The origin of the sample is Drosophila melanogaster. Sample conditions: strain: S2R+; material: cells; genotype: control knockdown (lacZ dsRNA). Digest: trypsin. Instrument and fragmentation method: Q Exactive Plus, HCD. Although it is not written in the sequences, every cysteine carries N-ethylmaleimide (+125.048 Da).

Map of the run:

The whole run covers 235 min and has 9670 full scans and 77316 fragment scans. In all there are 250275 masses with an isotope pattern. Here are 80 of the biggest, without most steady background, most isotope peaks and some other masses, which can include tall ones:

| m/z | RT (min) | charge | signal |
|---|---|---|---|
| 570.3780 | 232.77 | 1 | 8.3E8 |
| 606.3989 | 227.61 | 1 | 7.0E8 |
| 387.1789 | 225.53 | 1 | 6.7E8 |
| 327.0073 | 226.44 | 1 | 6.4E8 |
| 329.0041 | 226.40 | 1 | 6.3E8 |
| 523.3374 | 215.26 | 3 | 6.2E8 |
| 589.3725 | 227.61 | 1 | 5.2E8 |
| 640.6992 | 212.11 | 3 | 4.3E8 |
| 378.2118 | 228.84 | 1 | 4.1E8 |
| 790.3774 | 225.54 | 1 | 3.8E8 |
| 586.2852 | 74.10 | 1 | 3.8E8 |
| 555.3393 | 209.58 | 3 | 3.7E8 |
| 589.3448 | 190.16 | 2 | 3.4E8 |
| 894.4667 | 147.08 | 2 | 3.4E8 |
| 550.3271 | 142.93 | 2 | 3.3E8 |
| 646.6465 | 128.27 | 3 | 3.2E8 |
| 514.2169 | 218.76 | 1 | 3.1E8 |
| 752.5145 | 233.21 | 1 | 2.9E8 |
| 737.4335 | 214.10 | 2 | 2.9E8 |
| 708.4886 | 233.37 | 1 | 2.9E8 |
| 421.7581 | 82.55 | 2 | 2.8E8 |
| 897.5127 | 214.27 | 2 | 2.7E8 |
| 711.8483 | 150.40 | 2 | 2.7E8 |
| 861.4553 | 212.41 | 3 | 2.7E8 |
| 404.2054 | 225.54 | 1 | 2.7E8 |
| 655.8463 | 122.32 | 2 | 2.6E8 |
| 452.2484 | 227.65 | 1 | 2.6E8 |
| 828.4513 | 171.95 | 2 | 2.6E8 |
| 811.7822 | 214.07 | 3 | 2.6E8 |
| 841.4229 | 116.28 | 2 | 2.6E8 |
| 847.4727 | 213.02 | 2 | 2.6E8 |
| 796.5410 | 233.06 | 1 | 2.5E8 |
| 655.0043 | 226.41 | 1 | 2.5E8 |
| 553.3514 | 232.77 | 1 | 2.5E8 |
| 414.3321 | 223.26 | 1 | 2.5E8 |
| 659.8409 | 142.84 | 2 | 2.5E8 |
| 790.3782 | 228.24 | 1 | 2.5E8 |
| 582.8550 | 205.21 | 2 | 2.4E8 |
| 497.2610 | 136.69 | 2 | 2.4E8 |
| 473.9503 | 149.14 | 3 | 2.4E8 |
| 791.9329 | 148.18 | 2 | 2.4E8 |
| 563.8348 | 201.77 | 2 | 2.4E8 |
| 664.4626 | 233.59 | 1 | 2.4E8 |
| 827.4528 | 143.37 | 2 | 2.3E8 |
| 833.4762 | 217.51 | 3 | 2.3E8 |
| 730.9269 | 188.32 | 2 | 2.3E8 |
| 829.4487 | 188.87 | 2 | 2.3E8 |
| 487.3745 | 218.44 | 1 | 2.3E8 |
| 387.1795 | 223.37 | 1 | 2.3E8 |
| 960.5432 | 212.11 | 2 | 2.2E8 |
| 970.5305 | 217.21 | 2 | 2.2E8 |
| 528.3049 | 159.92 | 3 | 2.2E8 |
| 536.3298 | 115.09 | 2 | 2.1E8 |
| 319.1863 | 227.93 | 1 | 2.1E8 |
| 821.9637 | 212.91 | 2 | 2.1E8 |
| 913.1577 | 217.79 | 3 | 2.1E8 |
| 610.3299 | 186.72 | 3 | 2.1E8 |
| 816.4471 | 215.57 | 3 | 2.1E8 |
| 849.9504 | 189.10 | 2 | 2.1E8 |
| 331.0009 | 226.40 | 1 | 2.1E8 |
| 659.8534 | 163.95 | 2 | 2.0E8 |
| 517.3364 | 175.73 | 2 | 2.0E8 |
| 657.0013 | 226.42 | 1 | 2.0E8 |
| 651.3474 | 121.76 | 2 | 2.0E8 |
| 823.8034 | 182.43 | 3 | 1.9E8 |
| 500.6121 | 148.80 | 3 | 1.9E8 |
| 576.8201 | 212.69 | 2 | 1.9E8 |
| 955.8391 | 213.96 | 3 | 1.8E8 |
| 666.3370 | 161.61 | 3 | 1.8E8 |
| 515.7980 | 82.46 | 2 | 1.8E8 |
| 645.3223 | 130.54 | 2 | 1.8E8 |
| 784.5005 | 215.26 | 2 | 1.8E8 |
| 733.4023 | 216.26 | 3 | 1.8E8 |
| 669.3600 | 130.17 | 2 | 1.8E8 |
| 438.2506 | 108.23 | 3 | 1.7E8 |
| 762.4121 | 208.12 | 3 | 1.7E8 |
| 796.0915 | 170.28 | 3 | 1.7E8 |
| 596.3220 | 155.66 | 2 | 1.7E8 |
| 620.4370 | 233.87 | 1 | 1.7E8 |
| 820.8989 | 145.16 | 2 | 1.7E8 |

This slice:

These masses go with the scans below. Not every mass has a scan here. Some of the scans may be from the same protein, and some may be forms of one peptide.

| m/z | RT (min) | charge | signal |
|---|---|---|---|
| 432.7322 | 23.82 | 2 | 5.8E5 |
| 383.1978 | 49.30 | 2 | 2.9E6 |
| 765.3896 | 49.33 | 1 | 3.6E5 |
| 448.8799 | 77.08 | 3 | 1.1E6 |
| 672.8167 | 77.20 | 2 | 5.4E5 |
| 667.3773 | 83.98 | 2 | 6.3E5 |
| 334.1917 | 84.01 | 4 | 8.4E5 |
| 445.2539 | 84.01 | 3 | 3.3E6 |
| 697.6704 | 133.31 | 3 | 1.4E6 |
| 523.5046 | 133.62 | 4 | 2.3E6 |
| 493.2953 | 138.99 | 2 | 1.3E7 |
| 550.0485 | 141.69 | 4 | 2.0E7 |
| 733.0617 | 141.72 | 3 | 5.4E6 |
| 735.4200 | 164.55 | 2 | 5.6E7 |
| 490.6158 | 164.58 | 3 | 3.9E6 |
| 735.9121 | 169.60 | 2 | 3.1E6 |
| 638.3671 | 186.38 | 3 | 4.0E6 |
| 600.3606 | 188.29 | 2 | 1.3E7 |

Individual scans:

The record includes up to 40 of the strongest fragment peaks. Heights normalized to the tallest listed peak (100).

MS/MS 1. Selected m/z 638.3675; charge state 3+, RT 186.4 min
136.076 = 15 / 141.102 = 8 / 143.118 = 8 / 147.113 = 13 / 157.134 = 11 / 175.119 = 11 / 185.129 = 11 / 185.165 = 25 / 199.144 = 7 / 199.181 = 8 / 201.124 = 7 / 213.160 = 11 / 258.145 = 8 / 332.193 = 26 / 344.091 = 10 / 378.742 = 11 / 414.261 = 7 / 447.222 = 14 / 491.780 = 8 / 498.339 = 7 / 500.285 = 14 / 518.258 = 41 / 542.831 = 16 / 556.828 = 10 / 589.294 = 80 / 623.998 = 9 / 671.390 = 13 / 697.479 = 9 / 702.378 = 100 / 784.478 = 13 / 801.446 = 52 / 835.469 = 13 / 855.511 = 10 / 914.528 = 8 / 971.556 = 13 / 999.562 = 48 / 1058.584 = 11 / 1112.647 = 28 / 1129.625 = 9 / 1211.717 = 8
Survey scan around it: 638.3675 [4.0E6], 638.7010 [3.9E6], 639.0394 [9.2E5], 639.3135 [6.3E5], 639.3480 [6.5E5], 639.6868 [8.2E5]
Annotation: 702.38 y7; 589.29 y6; 801.45 y8; 999.56 b10; 518.26 y5; 1112.65 b11; 332.19 y3; 185.17 internal-LV-CO; 447.22 y4; 500.29 b10++; 784.48 b7; 971.56 y10; 147.11 y1; 671.39 b6; 185.13 internal-IA; 157.13 internal-IA-CO; 213.16 internal-LV; 1058.58 y11; 855.51 b8; 556.83 b11++; 1129.63 y12; 1211.72 b12; 141.10 a2; 914.53 y9; 258.15 y2-NH3
Proposed peptides:
1) APFKNLIASGLVLAADGQK (99%)
From: Isoleucine--tRNA ligase, cytoplasmic (IleRS, Q8MSW0)

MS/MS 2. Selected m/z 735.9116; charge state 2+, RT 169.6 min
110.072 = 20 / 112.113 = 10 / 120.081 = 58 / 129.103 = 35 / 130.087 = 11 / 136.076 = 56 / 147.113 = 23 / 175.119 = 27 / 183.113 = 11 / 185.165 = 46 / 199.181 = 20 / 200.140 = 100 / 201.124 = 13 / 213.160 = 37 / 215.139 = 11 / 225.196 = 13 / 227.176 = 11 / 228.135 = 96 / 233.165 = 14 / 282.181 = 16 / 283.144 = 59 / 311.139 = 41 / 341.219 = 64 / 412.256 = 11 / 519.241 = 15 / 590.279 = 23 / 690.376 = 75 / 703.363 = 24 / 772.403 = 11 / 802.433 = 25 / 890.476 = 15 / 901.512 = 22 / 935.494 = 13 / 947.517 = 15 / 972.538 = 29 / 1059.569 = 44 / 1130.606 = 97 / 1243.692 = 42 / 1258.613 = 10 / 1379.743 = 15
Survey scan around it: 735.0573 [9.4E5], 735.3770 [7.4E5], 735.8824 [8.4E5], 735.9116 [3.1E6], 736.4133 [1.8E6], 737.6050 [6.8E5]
Annotation: 200.14 a2; 1130.61 y12; 228.14 b2; 341.22 b3; 185.17 internal-LV-CO; 1059.57 y11; 1243.69 y13; 213.16 internal-LV; 129.10 y1-H2O; 972.54 y10; 802.43 y8; 703.36 y7; 590.28 y6; 147.11 y1; 199.18 internal-LI-CO; 519.24 y5; 227.18 internal-LI; 130.09 y1-NH3; 412.26 b4
Proposed peptides:
1) NLIASGLVLAADGQ[+0.9840]K (95%)
From: Isoleucine--tRNA ligase, cytoplasmic (IleRS, Q8MSW0)

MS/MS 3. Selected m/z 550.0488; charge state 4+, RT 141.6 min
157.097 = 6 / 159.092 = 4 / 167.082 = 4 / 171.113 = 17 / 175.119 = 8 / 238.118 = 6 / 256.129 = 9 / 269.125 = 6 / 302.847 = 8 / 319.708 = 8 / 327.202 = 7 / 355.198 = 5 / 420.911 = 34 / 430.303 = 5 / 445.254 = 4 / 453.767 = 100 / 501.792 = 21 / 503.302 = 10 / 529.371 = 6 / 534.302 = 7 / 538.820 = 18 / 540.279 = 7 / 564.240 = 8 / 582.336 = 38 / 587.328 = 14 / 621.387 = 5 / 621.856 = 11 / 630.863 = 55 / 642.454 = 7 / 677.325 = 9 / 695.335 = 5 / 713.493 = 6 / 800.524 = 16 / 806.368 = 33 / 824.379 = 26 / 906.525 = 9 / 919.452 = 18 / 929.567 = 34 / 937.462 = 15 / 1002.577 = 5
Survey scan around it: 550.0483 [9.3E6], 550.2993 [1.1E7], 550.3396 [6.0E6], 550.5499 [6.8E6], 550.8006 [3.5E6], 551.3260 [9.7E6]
Annotation: 453.77 y8++; 630.86 y12++; 582.34 y11++; 420.91 y12+++; 806.37 b7-H2O; 824.38 b7; 919.45 b8-H2O; 538.82 y10++; 937.46 b8; 621.86 y12-H2O++; 503.30 y9++; 256.13 internal-PSA; 677.33 b6-H2O; 906.53 y8; 564.24 b5-H2O; 175.12 y1; 302.85 y8+++; 319.71 y5++; 238.12 internal-PSA-H2O; 269.13 internal-PGN; 621.39 y5-NH3; 355.20 internal-PSAV; 695.34 b6; 445.25 y8-NH3++
Proposed peptides:
1) ESIDHIEIPSAVPGNPPLRR (90%)
From: Isoleucine--tRNA ligase, cytoplasmic (IleRS, Q8MSW0)
Probable second peptide in the scan: AVESALVAIVK/2 at m/z 550.34, with 171.11 b2; 430.30 y4; 529.37 y5; 642.45 y6; 713.49 y7; 800.52 y8; 929.57 y9

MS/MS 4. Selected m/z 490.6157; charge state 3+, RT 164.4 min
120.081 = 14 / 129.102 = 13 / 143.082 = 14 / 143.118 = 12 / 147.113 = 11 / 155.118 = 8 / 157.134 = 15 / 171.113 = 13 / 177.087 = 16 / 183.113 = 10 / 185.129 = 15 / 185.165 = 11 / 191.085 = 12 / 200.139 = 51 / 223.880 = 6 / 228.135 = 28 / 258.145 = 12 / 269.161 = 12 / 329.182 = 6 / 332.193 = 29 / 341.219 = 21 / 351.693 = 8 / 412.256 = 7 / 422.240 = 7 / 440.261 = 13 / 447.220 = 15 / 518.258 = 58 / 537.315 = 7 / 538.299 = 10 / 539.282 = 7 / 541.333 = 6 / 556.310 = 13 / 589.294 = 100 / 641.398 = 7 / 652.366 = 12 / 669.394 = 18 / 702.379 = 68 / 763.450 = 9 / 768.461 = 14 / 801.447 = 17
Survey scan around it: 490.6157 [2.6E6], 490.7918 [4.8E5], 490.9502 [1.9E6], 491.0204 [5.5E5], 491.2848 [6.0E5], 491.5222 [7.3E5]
Against scan 2, this peptide measures about 0.98 Da lighter. Recurring here: that scan's b2, b3, b4 and y1. Moved by the same mass: scan 2's y5 to 518.26, y6 to 589.29, y7 to 702.38, y8 to 801.45.
Annotation: 589.29 y6; 702.38 y7; 518.26 y5; 200.14 a2; 332.19 y3; 228.14 b2; 341.22 b3; 669.39 b7; 801.45 y8; 157.13 internal-IA-CO; 447.22 y4; 185.13 internal-IA; 143.08 internal-AA; 768.46 b8; 556.31 b6; 129.10 y1-H2O; 171.11 internal-GL; 258.15 y2-NH3; 143.12 internal-GL-CO; 652.37 b7-NH3; 147.11 y1; 538.30 b6-H2O; 351.69 y7++; 539.28 b6-NH3; 641.40 a7; 412.26 b4; 329.18 internal-IASG
Proposed peptides:
1) NLIASGLVLAADGQK (99%)
From: Isoleucine--tRNA ligase, cytoplasmic (IleRS, Q8MSW0)

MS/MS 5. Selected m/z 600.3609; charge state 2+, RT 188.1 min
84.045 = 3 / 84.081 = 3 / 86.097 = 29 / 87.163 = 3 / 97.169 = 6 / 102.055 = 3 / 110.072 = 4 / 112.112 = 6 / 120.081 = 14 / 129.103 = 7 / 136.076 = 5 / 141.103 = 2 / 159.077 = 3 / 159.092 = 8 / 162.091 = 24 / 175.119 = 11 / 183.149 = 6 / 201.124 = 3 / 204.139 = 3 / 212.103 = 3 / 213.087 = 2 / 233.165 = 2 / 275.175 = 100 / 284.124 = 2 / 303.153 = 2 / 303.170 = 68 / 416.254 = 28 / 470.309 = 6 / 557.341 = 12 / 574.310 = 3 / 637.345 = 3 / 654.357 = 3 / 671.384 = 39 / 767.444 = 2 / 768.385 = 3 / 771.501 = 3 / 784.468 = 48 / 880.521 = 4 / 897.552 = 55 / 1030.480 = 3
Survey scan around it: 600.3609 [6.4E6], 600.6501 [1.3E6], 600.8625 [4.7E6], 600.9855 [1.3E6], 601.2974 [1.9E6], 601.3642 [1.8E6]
Annotation: 275.18 a2; 303.17 b2; 897.55 y8; 784.47 y7; 671.38 y6; 86.10 Imm-L/I; 416.25 b3; 557.34 y5; 175.12 y1; 112.11 a1; 470.31 y4; 136.08 Imm-Y; 880.52 y8-NH3; 654.36 y6-NH3; 767.44 y7-NH3
Proposed peptides:
1) [+26.0157]-LYLINSPVVR (80%)
From: Isoleucine--tRNA ligase, cytoplasmic (IleRS, Q8MSW0), if the peptide is right

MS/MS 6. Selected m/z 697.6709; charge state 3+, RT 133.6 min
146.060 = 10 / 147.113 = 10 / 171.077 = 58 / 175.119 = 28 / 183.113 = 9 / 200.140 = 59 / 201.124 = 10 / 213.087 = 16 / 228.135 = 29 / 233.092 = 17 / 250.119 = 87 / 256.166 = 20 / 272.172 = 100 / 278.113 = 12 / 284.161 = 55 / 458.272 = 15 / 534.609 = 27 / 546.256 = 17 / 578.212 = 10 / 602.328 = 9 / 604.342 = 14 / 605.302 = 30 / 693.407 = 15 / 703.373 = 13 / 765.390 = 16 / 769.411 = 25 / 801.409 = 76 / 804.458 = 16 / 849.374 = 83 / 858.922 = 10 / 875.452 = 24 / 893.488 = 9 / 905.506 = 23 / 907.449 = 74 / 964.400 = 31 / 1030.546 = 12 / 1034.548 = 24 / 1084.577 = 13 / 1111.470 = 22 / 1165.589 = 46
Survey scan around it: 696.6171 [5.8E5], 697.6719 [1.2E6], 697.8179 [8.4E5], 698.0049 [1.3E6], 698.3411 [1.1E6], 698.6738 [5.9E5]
Annotation: 250.12 a2; 801.41 y14++; 907.45 y16++; 605.30 y16+++; 175.12 y1; 769.41 y14-CH4SO++; 875.45 y16-CH4SO++; 765.39 y7; 278.11 b2; 1030.55 y9; 858.92 y15++; 602.33 y6; 893.49 y8
Proposed peptides:
1) NYPDPM[+15.9949]EVVHKYGADALR (90%)
From: Isoleucine--tRNA ligase, cytoplasmic (IleRS, Q8MSW0)

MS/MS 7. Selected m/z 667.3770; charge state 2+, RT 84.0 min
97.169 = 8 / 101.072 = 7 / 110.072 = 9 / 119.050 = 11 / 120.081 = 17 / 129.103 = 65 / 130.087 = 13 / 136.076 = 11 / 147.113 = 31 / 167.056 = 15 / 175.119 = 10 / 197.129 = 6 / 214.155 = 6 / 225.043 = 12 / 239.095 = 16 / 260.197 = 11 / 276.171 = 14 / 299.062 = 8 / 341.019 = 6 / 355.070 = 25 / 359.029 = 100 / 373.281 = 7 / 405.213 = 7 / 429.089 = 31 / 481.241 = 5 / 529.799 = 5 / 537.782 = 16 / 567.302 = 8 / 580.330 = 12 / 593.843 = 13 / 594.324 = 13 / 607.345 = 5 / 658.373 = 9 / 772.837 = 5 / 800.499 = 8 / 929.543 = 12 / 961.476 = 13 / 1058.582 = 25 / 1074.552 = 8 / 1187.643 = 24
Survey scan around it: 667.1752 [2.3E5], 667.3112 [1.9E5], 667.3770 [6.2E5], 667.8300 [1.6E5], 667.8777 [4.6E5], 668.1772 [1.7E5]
Annotation: 129.10 y1-H2O; 147.11 y1; 1058.58 y9; 1187.64 b10; 120.08 Imm-F; 537.78 b9++; 276.17 b2; 594.32 b10++; 961.48 b8; 130.09 y1-NH3; 593.84 y10++; 929.54 y8; 260.20 y2; 658.37 p-H2O++; 1074.55 b9; 800.50 y7; 405.21 b3; 373.28 y3; 529.80 y9++; 481.24 b8++
Proposed peptides:
1) FKEEGVRDIIK (99%)
From: Isoleucine--tRNA ligase, cytoplasmic (IleRS, Q8MSW0)

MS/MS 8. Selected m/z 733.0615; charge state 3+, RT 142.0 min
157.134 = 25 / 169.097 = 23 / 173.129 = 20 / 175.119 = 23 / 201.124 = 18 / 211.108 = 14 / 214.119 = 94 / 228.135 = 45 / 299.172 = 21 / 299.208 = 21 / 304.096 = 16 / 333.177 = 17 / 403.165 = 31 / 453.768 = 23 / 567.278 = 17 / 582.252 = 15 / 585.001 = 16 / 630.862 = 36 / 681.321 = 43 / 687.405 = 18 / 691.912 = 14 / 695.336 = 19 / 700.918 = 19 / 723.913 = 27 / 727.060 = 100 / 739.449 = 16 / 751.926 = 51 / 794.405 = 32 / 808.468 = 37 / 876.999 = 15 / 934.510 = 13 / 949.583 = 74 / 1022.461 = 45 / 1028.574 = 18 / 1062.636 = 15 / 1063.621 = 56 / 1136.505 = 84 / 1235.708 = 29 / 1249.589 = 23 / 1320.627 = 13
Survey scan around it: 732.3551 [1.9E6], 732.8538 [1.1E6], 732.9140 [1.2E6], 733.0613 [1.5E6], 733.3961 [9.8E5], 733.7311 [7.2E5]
Same neutral mass as scan 3, in a different charge state and at about the same time. The peaks in common include scan 3's b6, y1, y8++ and y12++.
Annotation: 727.06 p-H2O+++; 751.93 y14++; 808.47 y15++; 630.86 y12++; 453.77 y8++; 175.12 y1; 695.34 b6; 687.41 y13++; 877.00 y16++; 582.25 b5; 934.51 y17++
Proposed peptides:
1) ESIDHIEIPSAVPGNPPLRR (90%)
From: Isoleucine--tRNA ligase, cytoplasmic (IleRS, Q8MSW0)
Probable second peptide in the scan: AAALNCINSFGEK/2 at m/z 731.85, with 214.12 b3; 333.18 y3; 567.28 y5; 681.32 y6; 794.41 y7; 1022.46 y8; 1136.51 y9; 1249.59 y10; 1320.63 y11

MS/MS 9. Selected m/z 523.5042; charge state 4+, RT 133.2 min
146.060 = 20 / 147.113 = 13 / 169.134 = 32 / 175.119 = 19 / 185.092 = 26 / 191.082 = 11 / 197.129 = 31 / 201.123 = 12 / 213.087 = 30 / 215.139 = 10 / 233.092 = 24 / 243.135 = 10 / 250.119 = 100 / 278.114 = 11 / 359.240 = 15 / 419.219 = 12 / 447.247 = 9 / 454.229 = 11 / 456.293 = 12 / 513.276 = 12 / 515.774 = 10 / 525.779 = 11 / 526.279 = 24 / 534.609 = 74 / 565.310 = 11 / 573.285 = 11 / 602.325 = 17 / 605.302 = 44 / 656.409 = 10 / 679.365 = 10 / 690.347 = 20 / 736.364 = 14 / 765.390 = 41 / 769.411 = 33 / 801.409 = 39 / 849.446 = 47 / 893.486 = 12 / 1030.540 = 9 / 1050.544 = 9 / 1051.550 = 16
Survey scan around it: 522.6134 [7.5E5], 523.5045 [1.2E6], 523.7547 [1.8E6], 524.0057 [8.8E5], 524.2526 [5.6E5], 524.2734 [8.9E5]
The same neutral mass as scan 6, in a different charge state and at about the same time. The peaks in common include that scan's b2, y1, y6, y7, y8, y9, y14++ and y16+++.
Annotation: 250.12 a2; 534.61 y14+++; 605.30 y16+++; 765.39 y7; 801.41 y14++; 769.41 y14-CH4SO++; 213.09 internal-PD; 185.09 internal-PD-CO; 175.12 y1; 602.33 y6; 359.24 y3; 893.49 y8; 565.31 y10++; 278.11 b2; 454.23 y16++++; 679.37 y12++; 515.77 y9++; 1030.54 y9; 447.25 y8++
Proposed peptides:
1) NYPDPM[+15.9949]EVVHKYGADALR (99%)
From: Isoleucine--tRNA ligase, cytoplasmic (IleRS, Q8MSW0)

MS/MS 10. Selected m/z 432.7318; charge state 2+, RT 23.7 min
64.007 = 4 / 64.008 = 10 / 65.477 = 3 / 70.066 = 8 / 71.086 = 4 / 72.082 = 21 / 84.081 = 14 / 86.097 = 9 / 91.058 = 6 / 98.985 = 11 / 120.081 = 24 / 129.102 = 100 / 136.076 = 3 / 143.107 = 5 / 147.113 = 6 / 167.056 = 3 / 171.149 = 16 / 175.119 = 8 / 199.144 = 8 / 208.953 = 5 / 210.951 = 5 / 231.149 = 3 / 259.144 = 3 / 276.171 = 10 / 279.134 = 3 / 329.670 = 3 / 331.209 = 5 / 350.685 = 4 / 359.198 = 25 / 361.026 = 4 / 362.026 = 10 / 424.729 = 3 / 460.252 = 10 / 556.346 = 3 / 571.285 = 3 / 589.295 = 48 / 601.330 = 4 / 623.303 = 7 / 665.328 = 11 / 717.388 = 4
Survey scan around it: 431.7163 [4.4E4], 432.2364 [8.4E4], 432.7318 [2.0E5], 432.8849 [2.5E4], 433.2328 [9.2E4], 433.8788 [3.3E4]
Relative to scan 7, this peptide measures about 469.29 Da lighter. Recurring here: that scan's b2. Shifted by that mass, divided by the ion's charge: scan 7's y7 to 331.21 (y3 here), y8 to 460.25 (y4 here), y9 to 589.30 (y5 here), y10++ to 359.20 (y6++ here).
Annotation: 589.30 y5; 359.20 y6++; 120.08 Imm-F; 72.08 Imm-V; 84.08 Imm-K-NH3; 460.25 y4; 276.17 b2; 175.12 y1; 331.21 y3; 717.39 y6; 350.69 y6-NH3++; 571.29 y5-H2O; 259.14 b2-NH3
Proposed peptides:
1) FKEEGVR (98%)
From: Isoleucine--tRNA ligase, cytoplasmic (IleRS, Q8MSW0)

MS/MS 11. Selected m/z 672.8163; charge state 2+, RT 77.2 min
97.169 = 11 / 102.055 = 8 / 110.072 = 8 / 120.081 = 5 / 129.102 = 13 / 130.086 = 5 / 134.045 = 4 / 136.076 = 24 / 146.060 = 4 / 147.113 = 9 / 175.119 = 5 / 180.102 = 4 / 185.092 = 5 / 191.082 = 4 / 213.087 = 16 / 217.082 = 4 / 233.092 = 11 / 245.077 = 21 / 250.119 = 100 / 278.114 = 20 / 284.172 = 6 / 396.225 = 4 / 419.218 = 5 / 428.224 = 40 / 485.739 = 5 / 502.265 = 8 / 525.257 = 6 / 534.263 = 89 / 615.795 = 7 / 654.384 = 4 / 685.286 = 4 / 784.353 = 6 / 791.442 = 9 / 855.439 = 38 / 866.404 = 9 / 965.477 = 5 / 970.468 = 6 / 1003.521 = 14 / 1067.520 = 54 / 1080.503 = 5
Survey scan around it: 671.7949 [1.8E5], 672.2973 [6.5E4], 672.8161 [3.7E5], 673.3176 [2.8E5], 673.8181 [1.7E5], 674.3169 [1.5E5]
Relative to scan 9, this peptide measures about 746.37 Da lighter. Recurring here: scan 9's b2. Moved by the same mass, divided by the ion's charge: that scan's y8 to 147.11 (y1 here), y9 to 284.17 (y2 here), y14++ to 428.22 (y7++ here).
Annotation: 250.12 a2; 534.26 y9++; 1067.52 y9; 428.22 y7++; 855.44 y7; 136.08 Imm-Y; 278.11 b2; 213.09 internal-PD; 1003.52 y9-CH4SO; 129.10 y1-H2O; 791.44 y7-CH4SO; 147.11 y1; 102.06 Imm-E; 110.07 Imm-H; 502.27 y9-CH4SO++; 615.80 y10++; 525.26 y9-H2O++; 284.17 y2; 970.47 y8; 485.74 y8++; 130.09 y1-NH3; 419.22 y7-H2O++; 185.09 internal-PD-CO; 685.29 internal-PDPM[+15.9949]EV; 396.23 y7-CH4SO++
Proposed peptides:
1) NYPDPM[+15.9949]EVVHK (99%)
From: Isoleucine--tRNA ligase, cytoplasmic (IleRS, Q8MSW0)

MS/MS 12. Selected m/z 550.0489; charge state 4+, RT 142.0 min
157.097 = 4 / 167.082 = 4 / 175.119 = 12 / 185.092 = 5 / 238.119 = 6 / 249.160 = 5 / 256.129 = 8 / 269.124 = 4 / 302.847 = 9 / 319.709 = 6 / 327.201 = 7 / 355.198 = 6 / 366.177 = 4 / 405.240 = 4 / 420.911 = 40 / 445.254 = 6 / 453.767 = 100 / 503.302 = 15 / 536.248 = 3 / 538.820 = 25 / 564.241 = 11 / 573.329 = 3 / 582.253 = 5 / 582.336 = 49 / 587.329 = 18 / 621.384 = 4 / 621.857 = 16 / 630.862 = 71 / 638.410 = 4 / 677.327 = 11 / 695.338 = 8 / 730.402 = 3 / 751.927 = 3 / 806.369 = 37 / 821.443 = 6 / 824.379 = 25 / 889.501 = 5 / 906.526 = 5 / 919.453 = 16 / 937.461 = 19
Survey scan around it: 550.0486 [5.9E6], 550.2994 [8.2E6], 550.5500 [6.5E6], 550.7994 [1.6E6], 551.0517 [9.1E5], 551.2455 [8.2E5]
Same precursor as scan 3 and at about the same time. Shared peaks include scan 3's y8, y8++, y8+++, y9++, y10++, y11++, y12++ and y12+++.
Annotation: 453.77 y8++; 630.86 y12++; 582.34 y11++; 420.91 y12+++; 806.37 b7-H2O; 824.38 b7; 538.82 y10++; 937.46 b8; 919.45 b8-H2O; 621.86 y12-H2O++; 503.30 y9++; 175.12 y1; 564.24 b5-H2O; 677.33 b6-H2O; 302.85 y8+++; 256.13 internal-PSA; 695.34 b6; 319.71 y5++; 355.20 internal-PSAV; 445.25 y8-NH3++; 238.12 internal-PSA-H2O; 906.53 y8; 185.09 internal-PS; 582.25 b5; 889.50 y8-NH3; 621.38 y5-NH3; 167.08 internal-PS-H2O; 405.24 y7++; 366.18 internal-IDH; 638.41 y5; 269.12 internal-PGN; 157.10 internal-PS-CO; 573.33 y11-H2O++; 751.93 y14++
Proposed peptides:
1) ESIDHIEIPSAVPGNPPLRR (99%)
From: Isoleucine--tRNA ligase, cytoplasmic (IleRS, Q8MSW0)

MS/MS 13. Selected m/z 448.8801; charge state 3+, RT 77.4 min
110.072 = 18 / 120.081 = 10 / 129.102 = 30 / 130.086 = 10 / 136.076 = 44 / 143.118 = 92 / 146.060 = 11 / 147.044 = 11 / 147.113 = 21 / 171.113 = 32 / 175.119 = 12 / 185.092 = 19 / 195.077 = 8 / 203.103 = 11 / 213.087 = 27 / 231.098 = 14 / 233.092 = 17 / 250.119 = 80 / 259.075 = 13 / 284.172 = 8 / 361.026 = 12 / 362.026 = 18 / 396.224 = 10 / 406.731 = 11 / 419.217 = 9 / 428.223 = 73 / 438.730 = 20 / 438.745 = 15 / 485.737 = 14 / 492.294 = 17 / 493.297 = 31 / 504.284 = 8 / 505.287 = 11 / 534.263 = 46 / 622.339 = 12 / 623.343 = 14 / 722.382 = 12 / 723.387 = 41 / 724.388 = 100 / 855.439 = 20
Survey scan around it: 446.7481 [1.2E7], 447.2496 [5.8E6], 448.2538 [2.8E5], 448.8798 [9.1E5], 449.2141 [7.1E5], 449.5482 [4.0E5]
The same neutral mass as scan 11, at another charge and at about the same time. The peaks in common include scan 11's y1, y2, y7, y7++, y8++ and y9++.
Annotation: 250.12 a2; 428.22 y7++; 534.26 y9++; 136.08 Imm-Y; 129.10 y1-H2O; 147.11 y1; 855.44 y7; 110.07 Imm-H; 485.74 y8++; 130.09 y1-NH3; 396.22 y7-CH4SO++; 419.22 y7-H2O++; 284.17 y2
Proposed peptides:
1) NYPDPM[+15.9949]EVVHK (99%)
From: Isoleucine--tRNA ligase, cytoplasmic (IleRS, Q8MSW0)

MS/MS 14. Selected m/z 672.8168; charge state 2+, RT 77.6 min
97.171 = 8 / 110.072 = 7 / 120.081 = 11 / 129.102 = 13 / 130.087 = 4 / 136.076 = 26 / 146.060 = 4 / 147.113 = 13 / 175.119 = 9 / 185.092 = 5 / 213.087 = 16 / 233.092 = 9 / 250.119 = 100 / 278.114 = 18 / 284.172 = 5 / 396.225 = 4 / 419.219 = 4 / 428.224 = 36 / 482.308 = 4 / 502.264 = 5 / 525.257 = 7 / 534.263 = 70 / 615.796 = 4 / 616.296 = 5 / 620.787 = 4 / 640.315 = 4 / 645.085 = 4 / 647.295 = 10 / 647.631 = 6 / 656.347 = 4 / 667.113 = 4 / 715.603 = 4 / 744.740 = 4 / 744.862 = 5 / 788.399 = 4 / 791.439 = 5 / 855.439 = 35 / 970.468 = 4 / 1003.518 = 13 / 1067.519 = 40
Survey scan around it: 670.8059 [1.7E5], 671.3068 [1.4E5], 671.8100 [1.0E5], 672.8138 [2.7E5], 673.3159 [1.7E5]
The same neutral mass as scan 13, at another charge and at about the same time. Shared peaks include that scan's y1, y2, y7, y7++ and y9++.
Annotation: 250.12 a2; 534.26 y9++; 1067.52 y9; 428.22 y7++; 855.44 y7; 136.08 Imm-Y; 278.11 b2; 213.09 internal-PD; 129.10 y1-H2O; 1003.52 y9-CH4SO; 147.11 y1; 110.07 Imm-H; 525.26 y9-H2O++; 185.09 internal-PD-CO; 284.17 y2; 791.44 y7-CH4SO; 502.26 y9-CH4SO++; 616.30 y10++ M+1; 130.09 y1-NH3; 615.80 y10++; 970.47 y8; 419.22 y7-H2O++; 396.23 y7-CH4SO++; 482.31 y4
Proposed peptides:
1) NYPDPM[+15.9949]EVVHK (99%)
From: Isoleucine--tRNA ligase, cytoplasmic (IleRS, Q8MSW0)

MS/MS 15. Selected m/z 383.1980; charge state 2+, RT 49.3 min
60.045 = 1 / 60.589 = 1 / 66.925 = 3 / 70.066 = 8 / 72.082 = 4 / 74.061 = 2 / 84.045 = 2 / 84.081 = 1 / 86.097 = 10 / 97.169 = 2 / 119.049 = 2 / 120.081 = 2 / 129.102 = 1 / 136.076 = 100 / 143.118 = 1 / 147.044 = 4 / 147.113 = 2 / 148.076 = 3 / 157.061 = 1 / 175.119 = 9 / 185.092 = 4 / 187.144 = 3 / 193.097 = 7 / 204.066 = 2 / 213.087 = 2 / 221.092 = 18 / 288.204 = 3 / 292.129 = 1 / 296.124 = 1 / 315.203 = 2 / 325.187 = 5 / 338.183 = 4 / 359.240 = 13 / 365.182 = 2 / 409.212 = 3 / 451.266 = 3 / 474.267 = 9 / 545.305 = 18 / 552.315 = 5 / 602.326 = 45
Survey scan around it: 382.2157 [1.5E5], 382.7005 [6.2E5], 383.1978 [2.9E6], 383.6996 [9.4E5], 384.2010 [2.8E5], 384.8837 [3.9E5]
Against scan 9, the neutral mass is about 1325.61 Da lighter. The peaks in common include scan 9's y1, y3 and y6.
Annotation: 136.08 Imm-Y; 602.33 y6; 221.09 b2; 545.31 y5; 359.24 y3; 86.10 Imm-L/I; 474.27 y4; 175.12 y1; 193.10 a2; 288.20 y2; 292.13 b3
Proposed peptides:
1) YGADALR (99%)
From: Isoleucine--tRNA ligase, cytoplasmic (IleRS, Q8MSW0)

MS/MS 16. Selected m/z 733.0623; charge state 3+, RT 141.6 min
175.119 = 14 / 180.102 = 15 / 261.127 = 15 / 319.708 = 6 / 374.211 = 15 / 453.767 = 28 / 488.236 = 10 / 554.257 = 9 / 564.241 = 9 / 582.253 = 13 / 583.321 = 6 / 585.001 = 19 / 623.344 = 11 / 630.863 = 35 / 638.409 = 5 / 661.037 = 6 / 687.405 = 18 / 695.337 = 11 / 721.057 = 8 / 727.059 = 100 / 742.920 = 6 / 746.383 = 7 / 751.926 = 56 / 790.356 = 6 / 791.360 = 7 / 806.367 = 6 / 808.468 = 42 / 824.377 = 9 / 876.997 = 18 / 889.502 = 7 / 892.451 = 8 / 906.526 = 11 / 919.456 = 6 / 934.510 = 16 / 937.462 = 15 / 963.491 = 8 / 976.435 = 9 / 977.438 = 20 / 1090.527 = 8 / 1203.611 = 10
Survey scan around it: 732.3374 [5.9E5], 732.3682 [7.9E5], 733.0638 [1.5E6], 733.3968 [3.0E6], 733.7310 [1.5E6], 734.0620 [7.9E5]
The same neutral mass as scan 3, in a different charge state and at about the same time. Shared peaks include that scan's b6, b7, b8, y1, y5++, y8, y8++ and y12++.
Annotation: 727.06 p-H2O+++; 751.93 y14++; 808.47 y15++; 630.86 y12++; 453.77 y8++; 687.41 y13++; 877.00 y16++; 934.51 y17++; 937.46 b8; 175.12 y1; 582.25 b5; 906.53 y8; 623.34 y17+++; 695.34 b6; 564.24 b5-H2O; 824.38 b7; 554.26 a5; 889.50 y8-NH3; 919.46 b8-H2O; 319.71 y5++; 661.04 y18+++; 806.37 b7-H2O; 742.92 y14-H2O++; 638.41 y5
Proposed peptides:
1) ESIDHIEIPSAVPGNPPLRR (90%)
From: Isoleucine--tRNA ligase, cytoplasmic (IleRS, Q8MSW0)

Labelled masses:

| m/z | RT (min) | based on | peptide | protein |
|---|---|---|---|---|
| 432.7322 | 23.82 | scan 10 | FKEEGVR | IleRS |
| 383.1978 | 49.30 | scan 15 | YGADALR | IleRS |
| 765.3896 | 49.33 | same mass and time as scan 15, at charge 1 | YGADALR | IleRS |
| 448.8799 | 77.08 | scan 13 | NYPDPM[+15.9949]EVVHK | IleRS |
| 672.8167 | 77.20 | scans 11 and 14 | NYPDPM[+15.9949]EVVHK | IleRS |
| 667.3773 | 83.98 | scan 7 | FKEEGVRDIIK | IleRS |
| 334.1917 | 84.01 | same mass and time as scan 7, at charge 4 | FKEEGVRDIIK | IleRS |
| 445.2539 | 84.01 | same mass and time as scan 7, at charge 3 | FKEEGVRDIIK | IleRS |
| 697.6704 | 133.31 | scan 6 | NYPDPM[+15.9949]EVVHKYGADALR | IleRS |
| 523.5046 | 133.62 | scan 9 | NYPDPM[+15.9949]EVVHKYGADALR | IleRS |
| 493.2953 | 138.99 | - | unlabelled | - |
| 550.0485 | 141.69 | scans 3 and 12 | ESIDHIEIPSAVPGNPPLRR | IleRS |
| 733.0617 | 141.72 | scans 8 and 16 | ESIDHIEIPSAVPGNPPLRR | IleRS |
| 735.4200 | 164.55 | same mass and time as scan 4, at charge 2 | NLIASGLVLAADGQK | IleRS |
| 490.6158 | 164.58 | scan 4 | NLIASGLVLAADGQK | IleRS |
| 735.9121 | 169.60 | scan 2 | NLIASGLVLAADGQ[+0.9840]K | IleRS |
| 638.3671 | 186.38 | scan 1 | APFKNLIASGLVLAADGQK | IleRS |
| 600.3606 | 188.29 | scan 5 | [+26.0157]-LYLINSPVVR (uncertain) | IleRS, if the peptide is right |

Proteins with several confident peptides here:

- Scans 1, 2, 3, 4, 6, 7, 8, 9, 10, 11, 12, 13, 14, 15 and 16: 8 peptides of Isoleucine--tRNA ligase, cytoplasmic (IleRS, Q8MSW0). These scans cover residues 510-529, 592-610, 617-634 and 650-660 of its 1229 residues. Scan 5 may belong here too.